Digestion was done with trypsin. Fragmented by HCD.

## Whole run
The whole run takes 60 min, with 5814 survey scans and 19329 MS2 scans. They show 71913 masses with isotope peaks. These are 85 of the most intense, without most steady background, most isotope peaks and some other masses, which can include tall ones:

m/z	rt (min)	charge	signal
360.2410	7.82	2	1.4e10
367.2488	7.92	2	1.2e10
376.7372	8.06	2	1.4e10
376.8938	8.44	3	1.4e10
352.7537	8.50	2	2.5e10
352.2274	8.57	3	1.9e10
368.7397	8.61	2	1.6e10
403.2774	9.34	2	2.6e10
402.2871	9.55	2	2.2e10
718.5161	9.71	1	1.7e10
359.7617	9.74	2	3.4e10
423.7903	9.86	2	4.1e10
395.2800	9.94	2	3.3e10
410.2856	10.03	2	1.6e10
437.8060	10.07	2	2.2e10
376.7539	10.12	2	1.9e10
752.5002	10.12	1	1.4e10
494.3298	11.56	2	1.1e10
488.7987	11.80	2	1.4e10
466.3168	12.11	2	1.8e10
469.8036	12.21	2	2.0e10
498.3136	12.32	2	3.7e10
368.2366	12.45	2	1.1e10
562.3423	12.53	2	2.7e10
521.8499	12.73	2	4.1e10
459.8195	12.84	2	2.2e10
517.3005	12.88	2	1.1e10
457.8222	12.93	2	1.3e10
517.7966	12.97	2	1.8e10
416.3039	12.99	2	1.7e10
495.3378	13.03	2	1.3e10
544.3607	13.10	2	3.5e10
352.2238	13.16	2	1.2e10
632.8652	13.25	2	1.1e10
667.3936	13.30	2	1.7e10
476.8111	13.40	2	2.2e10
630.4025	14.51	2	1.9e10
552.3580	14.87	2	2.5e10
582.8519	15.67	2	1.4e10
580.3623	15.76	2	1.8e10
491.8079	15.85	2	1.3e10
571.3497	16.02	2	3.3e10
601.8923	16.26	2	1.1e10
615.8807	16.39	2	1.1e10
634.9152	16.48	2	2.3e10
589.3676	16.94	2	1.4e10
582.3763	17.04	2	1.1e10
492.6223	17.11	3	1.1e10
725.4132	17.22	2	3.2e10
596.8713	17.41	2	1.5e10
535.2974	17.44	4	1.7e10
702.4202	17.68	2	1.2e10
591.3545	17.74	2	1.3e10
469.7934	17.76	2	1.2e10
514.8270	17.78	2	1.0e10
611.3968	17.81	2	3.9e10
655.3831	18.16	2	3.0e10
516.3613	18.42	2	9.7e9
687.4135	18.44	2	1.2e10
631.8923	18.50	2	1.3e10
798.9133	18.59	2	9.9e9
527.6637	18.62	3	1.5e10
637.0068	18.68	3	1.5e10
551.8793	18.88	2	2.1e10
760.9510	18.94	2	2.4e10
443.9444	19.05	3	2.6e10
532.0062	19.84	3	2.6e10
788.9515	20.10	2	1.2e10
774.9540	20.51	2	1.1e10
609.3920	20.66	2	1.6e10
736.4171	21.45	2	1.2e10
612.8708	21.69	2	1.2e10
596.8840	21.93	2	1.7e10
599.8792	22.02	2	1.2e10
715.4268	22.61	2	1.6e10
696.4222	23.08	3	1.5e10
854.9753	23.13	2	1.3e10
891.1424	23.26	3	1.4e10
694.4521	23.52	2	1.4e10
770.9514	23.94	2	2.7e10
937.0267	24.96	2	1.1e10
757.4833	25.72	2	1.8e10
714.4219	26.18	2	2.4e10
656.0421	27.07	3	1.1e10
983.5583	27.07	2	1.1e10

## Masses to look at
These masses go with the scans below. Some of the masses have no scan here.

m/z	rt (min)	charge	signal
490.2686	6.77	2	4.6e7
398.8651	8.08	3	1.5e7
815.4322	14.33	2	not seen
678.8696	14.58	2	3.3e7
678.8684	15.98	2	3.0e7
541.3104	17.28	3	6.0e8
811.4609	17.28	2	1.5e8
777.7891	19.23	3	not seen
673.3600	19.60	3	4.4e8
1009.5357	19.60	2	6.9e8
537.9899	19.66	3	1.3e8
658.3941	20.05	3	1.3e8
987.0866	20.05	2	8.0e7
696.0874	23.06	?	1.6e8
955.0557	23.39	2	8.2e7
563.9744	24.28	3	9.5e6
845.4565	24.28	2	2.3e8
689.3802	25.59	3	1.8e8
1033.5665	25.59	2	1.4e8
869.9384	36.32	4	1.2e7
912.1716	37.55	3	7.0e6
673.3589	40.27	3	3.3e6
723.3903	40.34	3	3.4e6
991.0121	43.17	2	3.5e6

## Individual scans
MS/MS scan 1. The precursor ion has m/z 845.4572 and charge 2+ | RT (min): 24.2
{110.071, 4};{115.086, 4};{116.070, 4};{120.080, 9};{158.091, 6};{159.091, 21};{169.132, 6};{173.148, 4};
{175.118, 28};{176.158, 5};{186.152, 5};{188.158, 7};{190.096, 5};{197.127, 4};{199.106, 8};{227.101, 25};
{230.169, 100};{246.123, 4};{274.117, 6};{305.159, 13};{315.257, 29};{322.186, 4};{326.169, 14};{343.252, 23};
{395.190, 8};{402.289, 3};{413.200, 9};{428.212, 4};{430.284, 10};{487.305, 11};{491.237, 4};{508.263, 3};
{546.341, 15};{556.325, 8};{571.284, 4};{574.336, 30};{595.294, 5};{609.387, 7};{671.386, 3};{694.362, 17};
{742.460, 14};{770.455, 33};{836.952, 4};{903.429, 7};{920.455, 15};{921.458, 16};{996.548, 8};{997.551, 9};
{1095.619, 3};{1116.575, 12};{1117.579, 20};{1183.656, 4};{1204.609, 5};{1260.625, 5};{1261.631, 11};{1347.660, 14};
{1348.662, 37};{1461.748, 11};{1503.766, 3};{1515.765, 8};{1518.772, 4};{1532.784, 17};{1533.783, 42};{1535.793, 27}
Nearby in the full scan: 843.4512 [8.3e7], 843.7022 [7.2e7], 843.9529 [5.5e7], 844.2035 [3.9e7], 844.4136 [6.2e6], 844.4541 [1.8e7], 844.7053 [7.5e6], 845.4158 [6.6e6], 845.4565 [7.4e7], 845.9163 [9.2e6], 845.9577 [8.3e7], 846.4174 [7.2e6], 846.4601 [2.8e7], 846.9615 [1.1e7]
Call: (tmt)-ISGSPVPEVSWFR [very strong, 99%]
Explained peaks: Imm-F 120.080 | y1-NH3 158.091 | Imm-W 159.091 | PV-CO internal 169.132 | y1 175.118 | PV internal 197.127 | PE-CO internal 199.106 | PE internal 227.101 | intact tag 230.169 | SW-CO internal 246.123 | SW internal 274.117 | y2-NH3 305.159 | a1 315.257 | y2 322.186 | VPE internal 326.169 | b1 343.252 | a2 402.289 | PEVS internal 413.200 | b2 430.284 | b3 487.305 | y3-NH3 491.237 | y3 508.263 | a4 546.341 | b4-H2O 556.325 | b4 574.336 | y4 595.294 | b5 671.386 | y5 694.362 | a6 742.460 | b6 770.455 | y7-NH3 903.429 | y7 920.455 | y7 M+1 921.458 | b8 996.548 | b8 M+1 997.551 | b9 1095.619 | y9 1116.575 | y11 1260.625 | y12 1347.660

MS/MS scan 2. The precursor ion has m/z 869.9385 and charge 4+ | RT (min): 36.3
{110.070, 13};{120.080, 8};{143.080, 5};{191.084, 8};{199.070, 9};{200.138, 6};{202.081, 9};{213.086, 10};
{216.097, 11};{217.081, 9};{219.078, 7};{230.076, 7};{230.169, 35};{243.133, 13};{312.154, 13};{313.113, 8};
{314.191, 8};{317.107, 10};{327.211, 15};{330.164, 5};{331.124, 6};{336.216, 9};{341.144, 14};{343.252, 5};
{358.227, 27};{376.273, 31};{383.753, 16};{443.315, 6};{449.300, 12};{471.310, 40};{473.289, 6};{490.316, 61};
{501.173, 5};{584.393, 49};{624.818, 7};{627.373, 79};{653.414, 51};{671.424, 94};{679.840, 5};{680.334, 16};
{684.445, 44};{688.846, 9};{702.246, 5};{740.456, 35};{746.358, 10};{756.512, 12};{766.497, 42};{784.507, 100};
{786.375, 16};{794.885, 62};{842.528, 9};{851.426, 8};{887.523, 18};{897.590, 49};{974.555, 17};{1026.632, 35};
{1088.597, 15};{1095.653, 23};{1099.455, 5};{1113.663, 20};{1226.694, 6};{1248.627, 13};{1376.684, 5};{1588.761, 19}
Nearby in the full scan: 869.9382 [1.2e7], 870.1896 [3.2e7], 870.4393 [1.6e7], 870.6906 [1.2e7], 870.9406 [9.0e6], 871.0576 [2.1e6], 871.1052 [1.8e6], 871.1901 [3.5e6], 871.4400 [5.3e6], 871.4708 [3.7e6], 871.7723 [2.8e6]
Call: (tmt)-QIISILESMSNDTNLPDQC(cam)NSFLHNK(tmt) [very strong, 99%]
Explained peaks: Imm-H 110.070 | Imm-F 120.080 | SM-CO internal 191.084 | ES-H2O internal 199.070 | SN internal 202.081 | PD internal 213.086 | TN internal 216.097 | ES internal 217.081 | SM internal 219.078 | ND internal 230.076 | intact tag 230.169 | LE internal 243.133 | LES-H2O internal 312.154 | NDT-H2O internal 313.113 | y3^2+ 314.191 | SND internal 317.107 | LES internal 330.164 | NDT internal 331.124 | PDQ internal 341.144 | b1 358.227 | y1 376.273 | a2 443.315 | b2 471.310 | y2-NH3 473.289 | y2 490.316 | PDQC(cam) internal 501.173 | b3 584.393 | y8^2+ 624.818 | y3 627.373 | b4-H2O 653.414 | b4 671.424 | y9-H2O^2+ 679.840 | y9-NH3^2+ 680.334 | y9^2+ 688.846 | PDQC(cam)NS internal 702.246 | y4 740.456 | y10^2+ 746.358 | a5 756.512 | b5-H2O 766.497 | b5 784.507 | y11-NH3^2+ 786.375 | y11^2+ 794.885 | y12^2+ 851.426 | y5 887.523 | b6 897.590 | y6 974.555 | b7 1026.632 | y7 1088.597 | b8-H2O 1095.653 | b8 1113.663 | b9-H2O 1226.694 | y8 1248.627 | y9 1376.684 | y11 1588.761

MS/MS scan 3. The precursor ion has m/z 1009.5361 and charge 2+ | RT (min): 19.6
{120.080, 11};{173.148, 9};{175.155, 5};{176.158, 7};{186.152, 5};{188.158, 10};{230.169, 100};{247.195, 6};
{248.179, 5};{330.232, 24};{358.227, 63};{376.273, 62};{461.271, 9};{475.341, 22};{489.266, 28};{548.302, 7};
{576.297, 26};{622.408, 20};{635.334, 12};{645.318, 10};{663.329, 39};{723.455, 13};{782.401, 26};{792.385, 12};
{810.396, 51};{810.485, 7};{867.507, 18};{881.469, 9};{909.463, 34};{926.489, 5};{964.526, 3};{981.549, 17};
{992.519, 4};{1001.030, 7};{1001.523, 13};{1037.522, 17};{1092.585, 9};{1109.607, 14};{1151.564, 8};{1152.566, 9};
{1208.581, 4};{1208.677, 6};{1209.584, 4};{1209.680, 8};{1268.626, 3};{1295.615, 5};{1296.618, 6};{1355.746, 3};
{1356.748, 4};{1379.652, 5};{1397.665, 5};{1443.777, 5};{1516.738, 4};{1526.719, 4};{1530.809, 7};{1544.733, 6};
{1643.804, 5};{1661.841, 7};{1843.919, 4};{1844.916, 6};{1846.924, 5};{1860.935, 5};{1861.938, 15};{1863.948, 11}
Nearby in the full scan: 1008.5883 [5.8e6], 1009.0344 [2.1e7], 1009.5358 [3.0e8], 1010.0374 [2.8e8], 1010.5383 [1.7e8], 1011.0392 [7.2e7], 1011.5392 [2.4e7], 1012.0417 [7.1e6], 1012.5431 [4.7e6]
Call: (tmt)-QMSSFVQNGSTFVK(tmt) [very strong, 99%]
Explained peaks: Imm-F 120.080 | intact tag 230.169 | a1 330.232 | b1 358.227 | y1 376.273 | a2 461.271 | y2 475.341 | b2 489.266 | a3 548.302 | b3 576.297 | y3 622.408 | a4 635.334 | b4-H2O 645.318 | b4 663.329 | y4 723.455 | a5 782.401 | b5-H2O 792.385 | b5 810.396 | y5 810.485 | y6 867.507 | a6 881.469 | b6 909.463 | y7-NH3 964.526 | y7 981.549 | precursor-NH3^2+ 1001.030 | precursor-NH3^2+ M+1 1001.523 | b7 1037.522 | y8-NH3 1092.585 | y8 1109.607 | b8 1151.564 | b8 M+1 1152.566 | b9 1208.581 | y9 1208.677 | b9 M+1 1209.584 | y9 M+1 1209.680 | b10 1295.615 | b10 M+1 1296.618 | y10 1355.746 | y10 M+1 1356.748 | y13-NH3 1643.804

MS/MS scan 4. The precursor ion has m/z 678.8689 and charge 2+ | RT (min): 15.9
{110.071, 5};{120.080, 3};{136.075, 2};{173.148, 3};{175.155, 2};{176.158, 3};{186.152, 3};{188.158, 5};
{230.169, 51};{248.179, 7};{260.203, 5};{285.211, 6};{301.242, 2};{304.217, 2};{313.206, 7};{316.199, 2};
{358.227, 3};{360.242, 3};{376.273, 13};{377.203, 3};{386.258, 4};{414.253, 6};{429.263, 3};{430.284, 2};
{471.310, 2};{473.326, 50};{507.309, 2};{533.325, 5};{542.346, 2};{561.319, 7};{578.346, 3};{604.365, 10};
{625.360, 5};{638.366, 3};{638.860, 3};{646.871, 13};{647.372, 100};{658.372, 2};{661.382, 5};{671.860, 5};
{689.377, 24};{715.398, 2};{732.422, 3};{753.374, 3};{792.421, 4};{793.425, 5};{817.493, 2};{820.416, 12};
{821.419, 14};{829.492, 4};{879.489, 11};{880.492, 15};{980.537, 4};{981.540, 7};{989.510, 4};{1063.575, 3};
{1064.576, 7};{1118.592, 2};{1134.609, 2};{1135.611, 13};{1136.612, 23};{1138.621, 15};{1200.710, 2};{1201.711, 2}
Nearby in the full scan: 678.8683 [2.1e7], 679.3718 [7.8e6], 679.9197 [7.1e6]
Call: (tmt)-M(ox)TFQMPK(tmt) [very strong, 99%]
Explained peaks: Imm-F 120.080 | intact tag 230.169 | y1 376.273 | b1 377.203 | b2-CH4SO 414.253 | y2 473.326 | b3-CH4SO 561.319 | y3 604.365 | precursor-CH4SO^2+ 646.871 | b4-CH4SO 689.377 | y4-NH3 715.398 | y4 732.422 | b4 753.374 | b5-CH4SO 820.416 | y5 879.489 | y6 980.537

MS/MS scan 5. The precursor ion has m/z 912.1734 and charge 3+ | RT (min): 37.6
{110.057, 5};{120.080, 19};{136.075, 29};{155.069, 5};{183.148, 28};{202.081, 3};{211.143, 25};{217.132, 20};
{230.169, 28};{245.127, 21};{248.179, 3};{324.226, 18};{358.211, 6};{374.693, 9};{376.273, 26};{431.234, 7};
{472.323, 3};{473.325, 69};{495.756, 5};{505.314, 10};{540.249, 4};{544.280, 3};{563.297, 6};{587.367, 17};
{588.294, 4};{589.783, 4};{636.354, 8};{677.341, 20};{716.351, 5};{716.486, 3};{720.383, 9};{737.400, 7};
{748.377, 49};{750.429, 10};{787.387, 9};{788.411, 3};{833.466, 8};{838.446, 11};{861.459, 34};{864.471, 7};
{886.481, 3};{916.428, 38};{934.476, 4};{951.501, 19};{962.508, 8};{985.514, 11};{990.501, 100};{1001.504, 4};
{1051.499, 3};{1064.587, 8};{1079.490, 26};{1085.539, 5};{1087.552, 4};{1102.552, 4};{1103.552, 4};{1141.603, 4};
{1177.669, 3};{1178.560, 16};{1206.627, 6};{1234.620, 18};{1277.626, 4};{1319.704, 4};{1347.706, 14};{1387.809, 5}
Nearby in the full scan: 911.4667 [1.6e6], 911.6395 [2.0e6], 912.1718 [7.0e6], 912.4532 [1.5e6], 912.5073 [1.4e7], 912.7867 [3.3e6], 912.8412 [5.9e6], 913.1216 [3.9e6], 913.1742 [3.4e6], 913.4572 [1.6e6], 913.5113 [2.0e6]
Call: (tmt)-EGFNALEPFLPILISNYNPK(tmt) [very strong, 99%]
Explained peaks: Imm-F 120.080 | Imm-Y 136.075 | LP-CO internal 183.148 | SN internal 202.081 | LP internal 211.143 | PF-CO internal 217.132 | intact tag 230.169 | PF internal 245.127 | LPI internal 324.226 | PFL internal 358.211 | y1 376.273 | y2 473.325 | b3 563.297 | y3 587.367 | b4 677.341 | a5 720.383 | b5 748.377 | y4 750.429 | a6 833.466 | b6 861.459 | y5 864.471 | y6-NH3 934.476 | y6 951.501 | a7 962.508 | b7 990.501 | y7 1064.587 | b8 1087.552 | y8 1177.669 | a9 1206.627 | b9 1234.620 | a10 1319.704 | b10 1347.706 | y10 1387.809

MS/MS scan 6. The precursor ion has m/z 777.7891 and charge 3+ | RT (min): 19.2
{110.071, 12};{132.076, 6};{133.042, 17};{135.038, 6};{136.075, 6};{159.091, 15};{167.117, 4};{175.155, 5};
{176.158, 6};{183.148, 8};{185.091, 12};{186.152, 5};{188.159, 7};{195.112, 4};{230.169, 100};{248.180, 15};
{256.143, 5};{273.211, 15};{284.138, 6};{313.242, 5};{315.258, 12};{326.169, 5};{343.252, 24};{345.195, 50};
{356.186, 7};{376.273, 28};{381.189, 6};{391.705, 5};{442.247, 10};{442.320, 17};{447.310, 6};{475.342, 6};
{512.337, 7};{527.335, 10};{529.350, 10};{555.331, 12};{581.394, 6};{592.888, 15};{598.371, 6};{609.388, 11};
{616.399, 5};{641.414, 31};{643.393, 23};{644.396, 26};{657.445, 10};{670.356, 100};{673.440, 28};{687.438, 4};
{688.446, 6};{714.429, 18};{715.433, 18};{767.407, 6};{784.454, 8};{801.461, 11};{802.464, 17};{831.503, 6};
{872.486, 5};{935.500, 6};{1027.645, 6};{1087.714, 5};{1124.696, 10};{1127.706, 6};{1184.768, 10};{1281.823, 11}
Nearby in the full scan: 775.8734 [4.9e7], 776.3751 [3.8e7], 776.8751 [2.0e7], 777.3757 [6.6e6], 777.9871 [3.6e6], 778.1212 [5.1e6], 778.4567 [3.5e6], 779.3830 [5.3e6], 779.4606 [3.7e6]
Call: (tmt)-DPIDPPWPPGK(tmt)PTVK(tmt) [very strong, 99%]
Explained peaks: Imm-W 159.091 | intact tag 230.169 | PID internal 326.169 | b1 345.195 | y1 376.273 | PPW internal 381.189 | b2 442.247 | y2 475.342 | PGK(tmt) internal 512.337 | a3 527.335 | b3 555.331 | y7^2+ 592.888 | PPGK(tmt) internal 609.388 | y8^2+ 641.414 | b4 670.356 | y4 673.440 | b5 767.407 | y11^2+ 831.503 | y6 1087.714 | y7 1184.768 | y8 1281.823

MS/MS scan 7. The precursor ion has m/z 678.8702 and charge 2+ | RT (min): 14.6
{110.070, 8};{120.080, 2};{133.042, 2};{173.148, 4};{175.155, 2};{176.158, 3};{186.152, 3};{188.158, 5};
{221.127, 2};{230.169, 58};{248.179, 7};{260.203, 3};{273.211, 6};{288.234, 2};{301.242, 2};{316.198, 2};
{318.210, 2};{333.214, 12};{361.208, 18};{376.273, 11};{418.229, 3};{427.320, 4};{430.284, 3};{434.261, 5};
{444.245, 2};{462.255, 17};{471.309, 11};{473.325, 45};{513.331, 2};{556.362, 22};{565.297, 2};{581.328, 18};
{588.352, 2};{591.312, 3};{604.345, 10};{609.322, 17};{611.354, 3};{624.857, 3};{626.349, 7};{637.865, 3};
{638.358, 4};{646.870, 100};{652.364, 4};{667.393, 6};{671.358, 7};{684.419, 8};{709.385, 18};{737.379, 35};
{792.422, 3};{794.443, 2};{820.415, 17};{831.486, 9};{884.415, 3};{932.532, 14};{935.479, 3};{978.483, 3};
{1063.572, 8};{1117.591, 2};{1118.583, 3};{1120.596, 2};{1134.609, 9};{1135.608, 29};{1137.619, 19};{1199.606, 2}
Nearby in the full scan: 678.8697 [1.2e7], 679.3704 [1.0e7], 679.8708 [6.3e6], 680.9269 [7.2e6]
Call: (tmt)-MTFQM(ox)PK(tmt) [very strong, 99%]
Explained peaks: Imm-F 120.080 | intact tag 230.169 | a1 333.214 | b1 361.208 | y1 376.273 | a2 434.261 | b2-H2O 444.245 | b2 462.255 | y2 473.325 | y3-CH4SO 556.362 | a3 581.328 | b3-H2O 591.312 | b3 609.322 | precursor-CH4SO^2+ 646.870 | y4-CH4SO 684.419 | a4 709.385 | b4 737.379 | b5-CH4SO 820.415 | y5-CH4SO 831.486 | b5 884.415 | y6-CH4SO 932.532

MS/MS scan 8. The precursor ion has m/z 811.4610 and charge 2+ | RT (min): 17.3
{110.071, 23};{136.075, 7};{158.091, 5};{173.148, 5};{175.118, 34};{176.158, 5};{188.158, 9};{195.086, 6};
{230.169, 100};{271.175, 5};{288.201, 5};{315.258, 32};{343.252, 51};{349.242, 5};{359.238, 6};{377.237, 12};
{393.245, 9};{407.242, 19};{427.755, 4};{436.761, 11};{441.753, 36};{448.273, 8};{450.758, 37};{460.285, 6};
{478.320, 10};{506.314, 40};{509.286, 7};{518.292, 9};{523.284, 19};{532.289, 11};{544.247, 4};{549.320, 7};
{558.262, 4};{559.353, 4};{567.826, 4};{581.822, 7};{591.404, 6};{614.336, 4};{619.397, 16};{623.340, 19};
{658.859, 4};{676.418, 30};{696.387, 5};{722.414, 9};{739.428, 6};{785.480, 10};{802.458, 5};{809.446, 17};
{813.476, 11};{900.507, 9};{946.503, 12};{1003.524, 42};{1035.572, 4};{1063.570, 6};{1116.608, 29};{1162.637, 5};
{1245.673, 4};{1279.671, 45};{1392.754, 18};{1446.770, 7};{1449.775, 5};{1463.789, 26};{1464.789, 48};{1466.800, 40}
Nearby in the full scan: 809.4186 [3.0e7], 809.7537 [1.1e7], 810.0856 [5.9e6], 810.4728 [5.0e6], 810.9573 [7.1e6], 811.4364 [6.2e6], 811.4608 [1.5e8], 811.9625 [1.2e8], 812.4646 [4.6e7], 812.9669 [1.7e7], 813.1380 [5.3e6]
Call: (tmt)-LYLGHSYVTAIR [very strong, 99%]
Explained peaks: Imm-H 110.071 | Imm-Y 136.075 | y1-NH3 158.091 | y1 175.118 | GH internal 195.086 | intact tag 230.169 | y2-NH3 271.175 | y2 288.201 | a1 315.258 | b1 343.252 | y3 359.238 | b6-H2O^2+ 441.753 | b6^2+ 450.758 | y4 460.285 | a2 478.320 | b2 506.314 | b7-H2O^2+ 523.284 | b7^2+ 532.289 | y5 559.353 | b8^2+ 581.822 | a3 591.404 | b3 619.397 | b9-H2O^2+ 623.340 | b10-H2O^2+ 658.859 | b4 676.418 | y6 722.414 | a5 785.480 | precursor-H2O^2+ 802.458 | y7 809.446 | b5 813.476 | b6 900.507 | y8 946.503 | y9 1003.524 | a7 1035.572 | b7 1063.570 | y10 1116.608 | b8 1162.637 | b9-H2O 1245.673 | y11 1279.671

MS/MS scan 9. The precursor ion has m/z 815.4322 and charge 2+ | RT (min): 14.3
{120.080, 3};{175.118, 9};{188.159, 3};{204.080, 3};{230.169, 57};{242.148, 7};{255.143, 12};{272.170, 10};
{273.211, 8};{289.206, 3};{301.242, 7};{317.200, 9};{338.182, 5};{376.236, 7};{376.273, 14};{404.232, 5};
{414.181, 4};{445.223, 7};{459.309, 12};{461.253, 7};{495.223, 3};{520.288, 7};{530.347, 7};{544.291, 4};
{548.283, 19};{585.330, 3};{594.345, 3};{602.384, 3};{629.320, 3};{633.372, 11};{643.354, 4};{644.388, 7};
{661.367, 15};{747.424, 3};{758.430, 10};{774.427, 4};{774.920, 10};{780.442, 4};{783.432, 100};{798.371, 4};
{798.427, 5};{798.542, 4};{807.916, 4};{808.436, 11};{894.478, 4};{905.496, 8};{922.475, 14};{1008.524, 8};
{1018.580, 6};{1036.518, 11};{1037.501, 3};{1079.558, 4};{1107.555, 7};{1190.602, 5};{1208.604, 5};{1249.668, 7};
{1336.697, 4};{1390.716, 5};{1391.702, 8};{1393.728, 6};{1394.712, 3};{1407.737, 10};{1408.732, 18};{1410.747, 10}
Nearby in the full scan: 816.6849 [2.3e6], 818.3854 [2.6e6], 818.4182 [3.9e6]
Call: (tmt)-SSGSLFNNAM(ox)K(tmt) [very strong, 99%]
Explained peaks: Imm-F 120.080 | intact tag 230.169 | a1 289.206 | b1 317.200 | a2 376.236 | y1 376.273 | b2 404.232 | y2-CH4SO 459.309 | b3 461.253 | a4 520.288 | y3-CH4SO 530.347 | b4 548.283 | y3 594.345 | a5 633.372 | b5-H2O 643.354 | y4-CH4SO 644.388 | b5 661.367 | y5-CH4SO 758.430 | a6 780.442 | precursor-CH4SO^2+ 783.432 | b6 808.436 | a7 894.478 | y6-CH4SO 905.496 | b7 922.475 | a8 1008.524 | y7-CH4SO 1018.580 | b8 1036.518 | a9 1079.558 | b9 1107.555 | y10-CH4SO 1249.668

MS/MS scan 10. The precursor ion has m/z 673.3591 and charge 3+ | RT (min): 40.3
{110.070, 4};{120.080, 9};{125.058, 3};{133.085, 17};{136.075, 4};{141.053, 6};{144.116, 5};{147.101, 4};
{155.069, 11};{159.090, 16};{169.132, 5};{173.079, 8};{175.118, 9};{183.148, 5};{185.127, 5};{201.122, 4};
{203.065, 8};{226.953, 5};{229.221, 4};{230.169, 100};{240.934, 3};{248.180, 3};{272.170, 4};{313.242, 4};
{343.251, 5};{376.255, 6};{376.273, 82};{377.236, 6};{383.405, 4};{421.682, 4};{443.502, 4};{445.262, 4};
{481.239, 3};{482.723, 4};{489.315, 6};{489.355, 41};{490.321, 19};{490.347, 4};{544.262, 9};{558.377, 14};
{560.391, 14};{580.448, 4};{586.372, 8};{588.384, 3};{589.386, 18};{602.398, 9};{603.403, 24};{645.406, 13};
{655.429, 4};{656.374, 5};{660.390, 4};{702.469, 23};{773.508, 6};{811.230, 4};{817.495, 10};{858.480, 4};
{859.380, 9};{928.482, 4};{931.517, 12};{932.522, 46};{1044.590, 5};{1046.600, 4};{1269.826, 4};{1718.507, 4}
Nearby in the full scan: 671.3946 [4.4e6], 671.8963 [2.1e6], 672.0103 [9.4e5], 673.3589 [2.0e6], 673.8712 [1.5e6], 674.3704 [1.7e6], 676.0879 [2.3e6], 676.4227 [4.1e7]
Call: (tmt)-FLVLATDGLWETMHR [strong, 90%]
Explained peaks: Imm-H 110.070 | Imm-F 120.080 | Imm-W 159.090 | y1 175.118 | intact tag 230.169 | b1 377.236 | y6-NH3^2+ 421.682 | b2 490.321 | y4 544.262 | b3 589.386 | b4 702.469 | b5 773.508 | y6 859.380 | b8 1046.600

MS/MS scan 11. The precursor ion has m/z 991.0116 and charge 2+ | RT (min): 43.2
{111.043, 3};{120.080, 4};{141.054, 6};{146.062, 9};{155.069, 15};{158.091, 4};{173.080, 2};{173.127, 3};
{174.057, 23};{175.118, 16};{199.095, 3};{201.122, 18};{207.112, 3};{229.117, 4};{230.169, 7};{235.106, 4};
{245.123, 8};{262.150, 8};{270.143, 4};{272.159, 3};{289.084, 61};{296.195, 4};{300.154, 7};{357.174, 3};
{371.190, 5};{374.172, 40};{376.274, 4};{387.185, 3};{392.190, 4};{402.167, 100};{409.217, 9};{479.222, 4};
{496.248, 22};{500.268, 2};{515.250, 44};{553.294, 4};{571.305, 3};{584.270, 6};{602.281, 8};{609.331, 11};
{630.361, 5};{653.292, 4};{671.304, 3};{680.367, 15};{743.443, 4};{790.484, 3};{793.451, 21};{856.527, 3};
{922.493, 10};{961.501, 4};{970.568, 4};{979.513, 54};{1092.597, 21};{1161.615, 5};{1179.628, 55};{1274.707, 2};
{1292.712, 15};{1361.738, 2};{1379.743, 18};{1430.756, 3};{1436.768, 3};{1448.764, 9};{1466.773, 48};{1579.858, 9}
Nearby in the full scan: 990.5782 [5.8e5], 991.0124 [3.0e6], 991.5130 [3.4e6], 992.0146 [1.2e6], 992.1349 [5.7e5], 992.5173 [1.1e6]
Call: (ac)-MDLISSLSLGELALSFSR [very strong, 99%]
Explained peaks: Imm-F 120.080 | a1 146.062 | y1-NH3 158.091 | IS-CO internal 173.127 | b1 174.057 | y1 175.118 | IS internal 201.122 | SF-CO internal 207.112 | DL internal 229.117 | SF internal 235.106 | y2-NH3 245.123 | y2 262.150 | ALS internal 272.159 | b2 289.084 | LGE internal 300.154 | GELA internal 371.190 | a3 374.172 | SLGE internal 387.185 | y3-NH3 392.190 | b3 402.167 | y3 409.217 | y4-NH3 479.222 | y4 496.248 | b4 515.250 | b5-H2O 584.270 | b5 602.281 | y5 609.331 | b6-H2O 671.304 | y6 680.367 | y7 793.451 | y8 922.493 | y9-H2O 961.501 | y9 979.513 | y10 1092.597 | y11-H2O 1161.615 | y11 1179.628 | y12-H2O 1274.707 | y12 1292.712 | y13-H2O 1361.738 | y13 1379.743 | y14-H2O 1448.764 | y14 1466.773 | y15 1579.858

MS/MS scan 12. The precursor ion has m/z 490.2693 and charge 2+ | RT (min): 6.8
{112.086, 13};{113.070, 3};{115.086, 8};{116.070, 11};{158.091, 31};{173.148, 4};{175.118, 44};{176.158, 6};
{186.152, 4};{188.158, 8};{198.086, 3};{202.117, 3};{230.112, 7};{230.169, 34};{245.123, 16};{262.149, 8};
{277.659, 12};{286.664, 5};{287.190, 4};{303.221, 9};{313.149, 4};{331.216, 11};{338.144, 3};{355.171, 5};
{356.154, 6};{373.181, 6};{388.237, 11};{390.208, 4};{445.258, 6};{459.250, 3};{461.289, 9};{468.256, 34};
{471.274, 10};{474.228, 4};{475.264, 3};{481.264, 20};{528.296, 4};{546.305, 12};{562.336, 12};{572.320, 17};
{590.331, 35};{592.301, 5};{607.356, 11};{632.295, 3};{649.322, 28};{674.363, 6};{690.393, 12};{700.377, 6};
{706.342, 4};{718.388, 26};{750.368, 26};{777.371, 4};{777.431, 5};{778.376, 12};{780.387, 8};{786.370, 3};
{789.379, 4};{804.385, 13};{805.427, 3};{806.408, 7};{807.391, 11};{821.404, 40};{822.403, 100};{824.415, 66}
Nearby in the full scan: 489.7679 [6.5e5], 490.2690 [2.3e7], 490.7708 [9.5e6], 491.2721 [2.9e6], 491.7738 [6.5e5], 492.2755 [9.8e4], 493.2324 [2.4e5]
Call: (tmt)-TGTTQSR [strong, 95%]
Explained peaks: Imm-R-NH3 112.086 | y1-NH3 158.091 | y1 175.118 | intact tag 230.169 | y2-NH3 245.123 | y2 262.149 | a1 303.221 | b1 331.216 | y3-NH3 373.181 | b2 388.237 | y3 390.208 | a3 461.289 | b3-H2O 471.274 | y4-NH3 474.228 | precursor-H2O^2+ 481.264 | a4 562.336 | b4-H2O 572.320 | b4 590.331 | y5 592.301 | y6-NH3 632.295 | y6 649.322 | a5 690.393 | b5-H2O 700.377 | b5 718.388 | a6 777.431 | b6 805.427

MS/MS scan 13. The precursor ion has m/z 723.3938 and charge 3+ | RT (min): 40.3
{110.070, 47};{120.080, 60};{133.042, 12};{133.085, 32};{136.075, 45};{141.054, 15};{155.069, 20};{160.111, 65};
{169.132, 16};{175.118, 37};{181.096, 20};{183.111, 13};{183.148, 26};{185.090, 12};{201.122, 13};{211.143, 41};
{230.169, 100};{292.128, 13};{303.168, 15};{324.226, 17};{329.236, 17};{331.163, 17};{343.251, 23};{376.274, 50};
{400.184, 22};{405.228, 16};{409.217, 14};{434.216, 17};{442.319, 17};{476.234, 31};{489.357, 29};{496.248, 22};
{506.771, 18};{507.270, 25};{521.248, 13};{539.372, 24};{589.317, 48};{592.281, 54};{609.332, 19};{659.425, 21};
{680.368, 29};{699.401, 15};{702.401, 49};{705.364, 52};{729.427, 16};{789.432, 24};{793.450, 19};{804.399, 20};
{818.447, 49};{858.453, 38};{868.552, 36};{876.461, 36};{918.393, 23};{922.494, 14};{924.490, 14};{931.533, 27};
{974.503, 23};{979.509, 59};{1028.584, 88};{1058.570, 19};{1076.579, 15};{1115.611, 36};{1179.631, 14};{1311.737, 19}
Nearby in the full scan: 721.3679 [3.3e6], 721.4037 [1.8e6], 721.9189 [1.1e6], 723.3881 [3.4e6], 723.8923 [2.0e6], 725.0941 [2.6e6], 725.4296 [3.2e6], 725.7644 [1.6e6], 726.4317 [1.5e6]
Relative to scan 11, the neutral mass is about 187.15 Da heavier. Shared peaks include scan 11's y3, y4, y5, y6, y7, y8, y9 and y11. Moved by the same mass: scan 11's b2 to 476.234, b3 to 589.317, b4 to 702.401, b5 to 789.432.
Call: (tmt)-MDLISSLSLGELALSFSR [very strong, 99%]
Explained peaks: Imm-F 120.080 | y1 175.118 | intact tag 230.169 | y3 409.217 | b2 476.234 | y4 496.248 | b3 589.317 | y5 609.332 | y6 680.368 | b4 702.401 | b5 789.432 | y7 793.450 | b6-H2O 858.453 | b6 876.461 | y8 922.494 | y9 979.509 | b8-H2O 1058.570 | b8 1076.579 | y11 1179.631

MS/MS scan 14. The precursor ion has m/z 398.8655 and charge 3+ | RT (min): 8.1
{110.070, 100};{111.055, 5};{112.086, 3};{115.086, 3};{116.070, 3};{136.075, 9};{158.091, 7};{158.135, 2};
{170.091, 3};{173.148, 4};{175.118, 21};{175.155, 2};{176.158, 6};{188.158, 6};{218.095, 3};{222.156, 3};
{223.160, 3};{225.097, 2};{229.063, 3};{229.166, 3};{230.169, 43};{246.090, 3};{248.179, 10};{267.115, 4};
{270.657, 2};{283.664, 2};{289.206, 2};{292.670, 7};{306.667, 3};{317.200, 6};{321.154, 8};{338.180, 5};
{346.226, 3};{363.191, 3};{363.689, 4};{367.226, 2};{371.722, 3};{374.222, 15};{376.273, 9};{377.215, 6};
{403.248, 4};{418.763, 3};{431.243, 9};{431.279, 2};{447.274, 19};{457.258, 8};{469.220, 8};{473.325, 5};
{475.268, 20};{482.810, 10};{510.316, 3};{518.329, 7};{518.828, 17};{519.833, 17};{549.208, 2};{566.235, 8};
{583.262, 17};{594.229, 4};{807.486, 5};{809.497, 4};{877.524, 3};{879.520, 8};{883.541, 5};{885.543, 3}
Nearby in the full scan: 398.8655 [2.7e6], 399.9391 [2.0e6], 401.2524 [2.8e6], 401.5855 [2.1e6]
Call: (tmt)-SGTHNMYR [very strong, 99%]
Explained peaks: Imm-H 110.070 | Imm-R-NH3 112.086 | Imm-Y 136.075 | y1-NH3 158.091 | y1 175.118 | NM-CO internal 218.095 | intact tag 230.169 | NM internal 246.090 | a1 289.206 | b4^2+ 306.667 | b1 317.200 | y2-NH3 321.154 | y2 338.180 | a2 346.226 | b5^2+ 363.689 | b2 374.222 | a3 447.274 | b3-H2O 457.258 | y3 469.220 | b3 475.268 | y4-NH3 566.235 | y4 583.262

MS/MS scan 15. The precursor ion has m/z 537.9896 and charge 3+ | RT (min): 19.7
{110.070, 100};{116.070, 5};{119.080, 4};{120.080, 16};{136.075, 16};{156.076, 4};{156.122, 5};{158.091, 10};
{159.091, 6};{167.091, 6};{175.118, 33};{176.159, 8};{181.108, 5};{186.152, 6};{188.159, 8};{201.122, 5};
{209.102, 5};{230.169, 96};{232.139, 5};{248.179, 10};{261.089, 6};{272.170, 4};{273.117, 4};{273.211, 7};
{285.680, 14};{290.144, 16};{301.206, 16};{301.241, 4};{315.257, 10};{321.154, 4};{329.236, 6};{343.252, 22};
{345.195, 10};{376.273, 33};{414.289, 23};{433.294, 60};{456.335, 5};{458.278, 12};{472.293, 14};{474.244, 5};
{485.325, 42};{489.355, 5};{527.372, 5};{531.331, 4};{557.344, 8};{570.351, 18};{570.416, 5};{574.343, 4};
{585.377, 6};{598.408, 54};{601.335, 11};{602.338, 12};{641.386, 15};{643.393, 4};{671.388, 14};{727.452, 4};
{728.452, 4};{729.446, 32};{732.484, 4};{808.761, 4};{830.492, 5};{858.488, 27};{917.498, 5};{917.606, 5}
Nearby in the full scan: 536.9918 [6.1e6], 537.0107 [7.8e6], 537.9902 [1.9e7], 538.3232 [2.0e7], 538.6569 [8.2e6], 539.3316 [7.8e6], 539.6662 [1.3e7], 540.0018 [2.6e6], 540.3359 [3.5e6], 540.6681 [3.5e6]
Call: (tmt)-AIAIMEIAHGK(tmt) [very strong, 99%]
Explained peaks: Imm-H 110.070 | AH-CO internal 181.108 | AH internal 209.102 | intact tag 230.169 | ME internal 261.089 | a1 273.211 | y3^2+ 285.680 | b1 301.206 | y1 376.273 | b2 414.289 | y2 433.294 | b3 485.325 | y3 570.351 | a4 570.416 | b4 598.408 | y4 641.386 | b5 729.446 | a6 830.492 | b6 858.488

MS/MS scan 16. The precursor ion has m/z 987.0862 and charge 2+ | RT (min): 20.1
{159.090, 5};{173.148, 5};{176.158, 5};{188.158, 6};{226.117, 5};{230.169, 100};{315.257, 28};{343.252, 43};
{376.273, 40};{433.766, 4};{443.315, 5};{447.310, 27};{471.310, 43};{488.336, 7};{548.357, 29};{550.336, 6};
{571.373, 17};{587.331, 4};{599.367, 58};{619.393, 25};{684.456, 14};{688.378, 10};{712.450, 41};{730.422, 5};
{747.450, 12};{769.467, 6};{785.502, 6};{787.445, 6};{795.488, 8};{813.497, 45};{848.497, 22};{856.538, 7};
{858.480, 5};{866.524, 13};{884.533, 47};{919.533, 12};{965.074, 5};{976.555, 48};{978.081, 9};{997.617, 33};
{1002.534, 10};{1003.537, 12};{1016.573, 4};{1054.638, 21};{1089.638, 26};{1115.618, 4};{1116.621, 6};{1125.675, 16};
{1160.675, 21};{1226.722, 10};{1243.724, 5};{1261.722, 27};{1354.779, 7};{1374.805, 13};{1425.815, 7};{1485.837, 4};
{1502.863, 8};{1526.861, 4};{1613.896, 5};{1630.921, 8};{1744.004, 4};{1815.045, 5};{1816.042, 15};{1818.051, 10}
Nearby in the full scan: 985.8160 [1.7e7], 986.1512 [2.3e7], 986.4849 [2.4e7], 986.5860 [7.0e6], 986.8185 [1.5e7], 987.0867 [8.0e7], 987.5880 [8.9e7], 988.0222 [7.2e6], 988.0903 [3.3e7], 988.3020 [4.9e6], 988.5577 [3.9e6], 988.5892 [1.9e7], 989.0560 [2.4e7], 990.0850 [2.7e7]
Call: (tmt)-IQQLTALGATQATAK(tmt) [very strong, 99%]
Explained peaks: intact tag 230.169 | a1 315.257 | b1 343.252 | y1 376.273 | a2 443.315 | y2 447.310 | b2 471.310 | y3 548.357 | a3 571.373 | b3 599.367 | y4 619.393 | a4 684.456 | b4 712.450 | y5-NH3 730.422 | y5 747.450 | a5 785.502 | b5-H2O 795.488 | b5 813.497 | y6 848.497 | a6 856.538 | b6-H2O 866.524 | b6 884.533 | y7 919.533 | y8 976.555 | precursor-H2O^2+ 978.081 | b7 997.617 | b8 1054.638 | y9 1089.638 | b9 1125.675 | y10 1160.675 | b10 1226.722 | y11 1261.722 | b11 1354.779 | y12 1374.805 | b12 1425.815 | y13-NH3 1485.837 | y13 1502.863 | b13 1526.861 | y14-NH3 1613.896 | y14 1630.921

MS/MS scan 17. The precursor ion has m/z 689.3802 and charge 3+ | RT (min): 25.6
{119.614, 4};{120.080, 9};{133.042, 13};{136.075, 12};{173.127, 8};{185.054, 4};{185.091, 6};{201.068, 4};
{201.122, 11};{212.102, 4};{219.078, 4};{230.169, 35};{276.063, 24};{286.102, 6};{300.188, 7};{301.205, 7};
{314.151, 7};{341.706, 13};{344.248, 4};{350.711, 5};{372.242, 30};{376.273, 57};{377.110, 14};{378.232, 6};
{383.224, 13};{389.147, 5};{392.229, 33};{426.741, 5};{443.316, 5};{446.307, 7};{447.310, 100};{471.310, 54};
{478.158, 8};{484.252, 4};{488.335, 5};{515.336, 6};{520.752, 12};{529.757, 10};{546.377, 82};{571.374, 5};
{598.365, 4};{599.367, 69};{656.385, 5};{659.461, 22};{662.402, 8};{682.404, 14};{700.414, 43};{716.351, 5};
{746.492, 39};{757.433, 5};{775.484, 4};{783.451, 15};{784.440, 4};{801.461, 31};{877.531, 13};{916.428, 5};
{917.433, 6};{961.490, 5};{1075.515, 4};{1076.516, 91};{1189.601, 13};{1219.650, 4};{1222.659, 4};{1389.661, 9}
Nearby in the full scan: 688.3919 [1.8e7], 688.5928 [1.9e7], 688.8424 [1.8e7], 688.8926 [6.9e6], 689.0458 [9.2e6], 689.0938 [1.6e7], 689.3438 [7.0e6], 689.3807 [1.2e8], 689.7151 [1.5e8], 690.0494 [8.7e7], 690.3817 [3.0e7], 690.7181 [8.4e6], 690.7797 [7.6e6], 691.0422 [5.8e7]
Call: (tmt)-AAVQTTC(cam)DLMSLVAK(tmt) [very strong, 99%]
Explained peaks: Imm-C(cam) 133.042 | SL-CO internal 173.127 | MS-H2O internal 201.068 | SL internal 201.122 | MS internal 219.078 | intact tag 230.169 | C(cam)D internal 276.063 | SLV internal 300.188 | b1 301.205 | a2 344.248 | b2 372.242 | y1 376.273 | TC(cam)D internal 377.110 | C(cam)DL internal 389.147 | a3 443.316 | y2 447.310 | b3 471.310 | TTC(cam)D internal 478.158 | y3 546.377 | a4 571.374 | b4 599.367 | y4 659.461 | b5-H2O 682.404 | b5 700.414 | y5 746.492 | b6-H2O 783.451 | b6-NH3 784.440 | b6 801.461 | y6 877.531 | b7 961.490 | b8 1076.516 | b9 1189.601 | b11-H2O 1389.661

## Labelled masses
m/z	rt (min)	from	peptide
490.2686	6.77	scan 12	(tmt)-TGTTQSR
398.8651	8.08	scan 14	(tmt)-SGTHNMYR
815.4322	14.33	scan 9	(tmt)-SSGSLFNNAM(ox)K(tmt)
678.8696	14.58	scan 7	(tmt)-MTFQM(ox)PK(tmt)
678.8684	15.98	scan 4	(tmt)-M(ox)TFQMPK(tmt)
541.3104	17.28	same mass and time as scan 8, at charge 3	(tmt)-LYLGHSYVTAIR
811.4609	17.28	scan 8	(tmt)-LYLGHSYVTAIR
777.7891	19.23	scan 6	(tmt)-DPIDPPWPPGK(tmt)PTVK(tmt)
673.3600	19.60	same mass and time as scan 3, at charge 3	(tmt)-QMSSFVQNGSTFVK(tmt)
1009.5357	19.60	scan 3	(tmt)-QMSSFVQNGSTFVK(tmt)
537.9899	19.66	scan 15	(tmt)-AIAIMEIAHGK(tmt)
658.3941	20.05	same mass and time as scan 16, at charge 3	(tmt)-IQQLTALGATQATAK(tmt)
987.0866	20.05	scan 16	(tmt)-IQQLTALGATQATAK(tmt)
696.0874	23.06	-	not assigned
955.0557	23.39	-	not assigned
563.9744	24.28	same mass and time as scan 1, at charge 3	(tmt)-ISGSPVPEVSWFR
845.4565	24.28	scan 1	(tmt)-ISGSPVPEVSWFR
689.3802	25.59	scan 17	(tmt)-AAVQTTC(cam)DLMSLVAK(tmt)
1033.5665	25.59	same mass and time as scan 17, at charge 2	(tmt)-AAVQTTC(cam)DLMSLVAK(tmt)
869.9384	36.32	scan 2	(tmt)-QIISILESMSNDTNLPDQC(cam)NSFLHNK(tmt)
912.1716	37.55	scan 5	(tmt)-EGFNALEPFLPILISNYNPK(tmt)
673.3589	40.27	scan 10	(tmt)-FLVLATDGLWETMHR
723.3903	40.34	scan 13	(tmt)-MDLISSLSLGELALSFSR
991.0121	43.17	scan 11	(ac)-MDLISSLSLGELALSFSR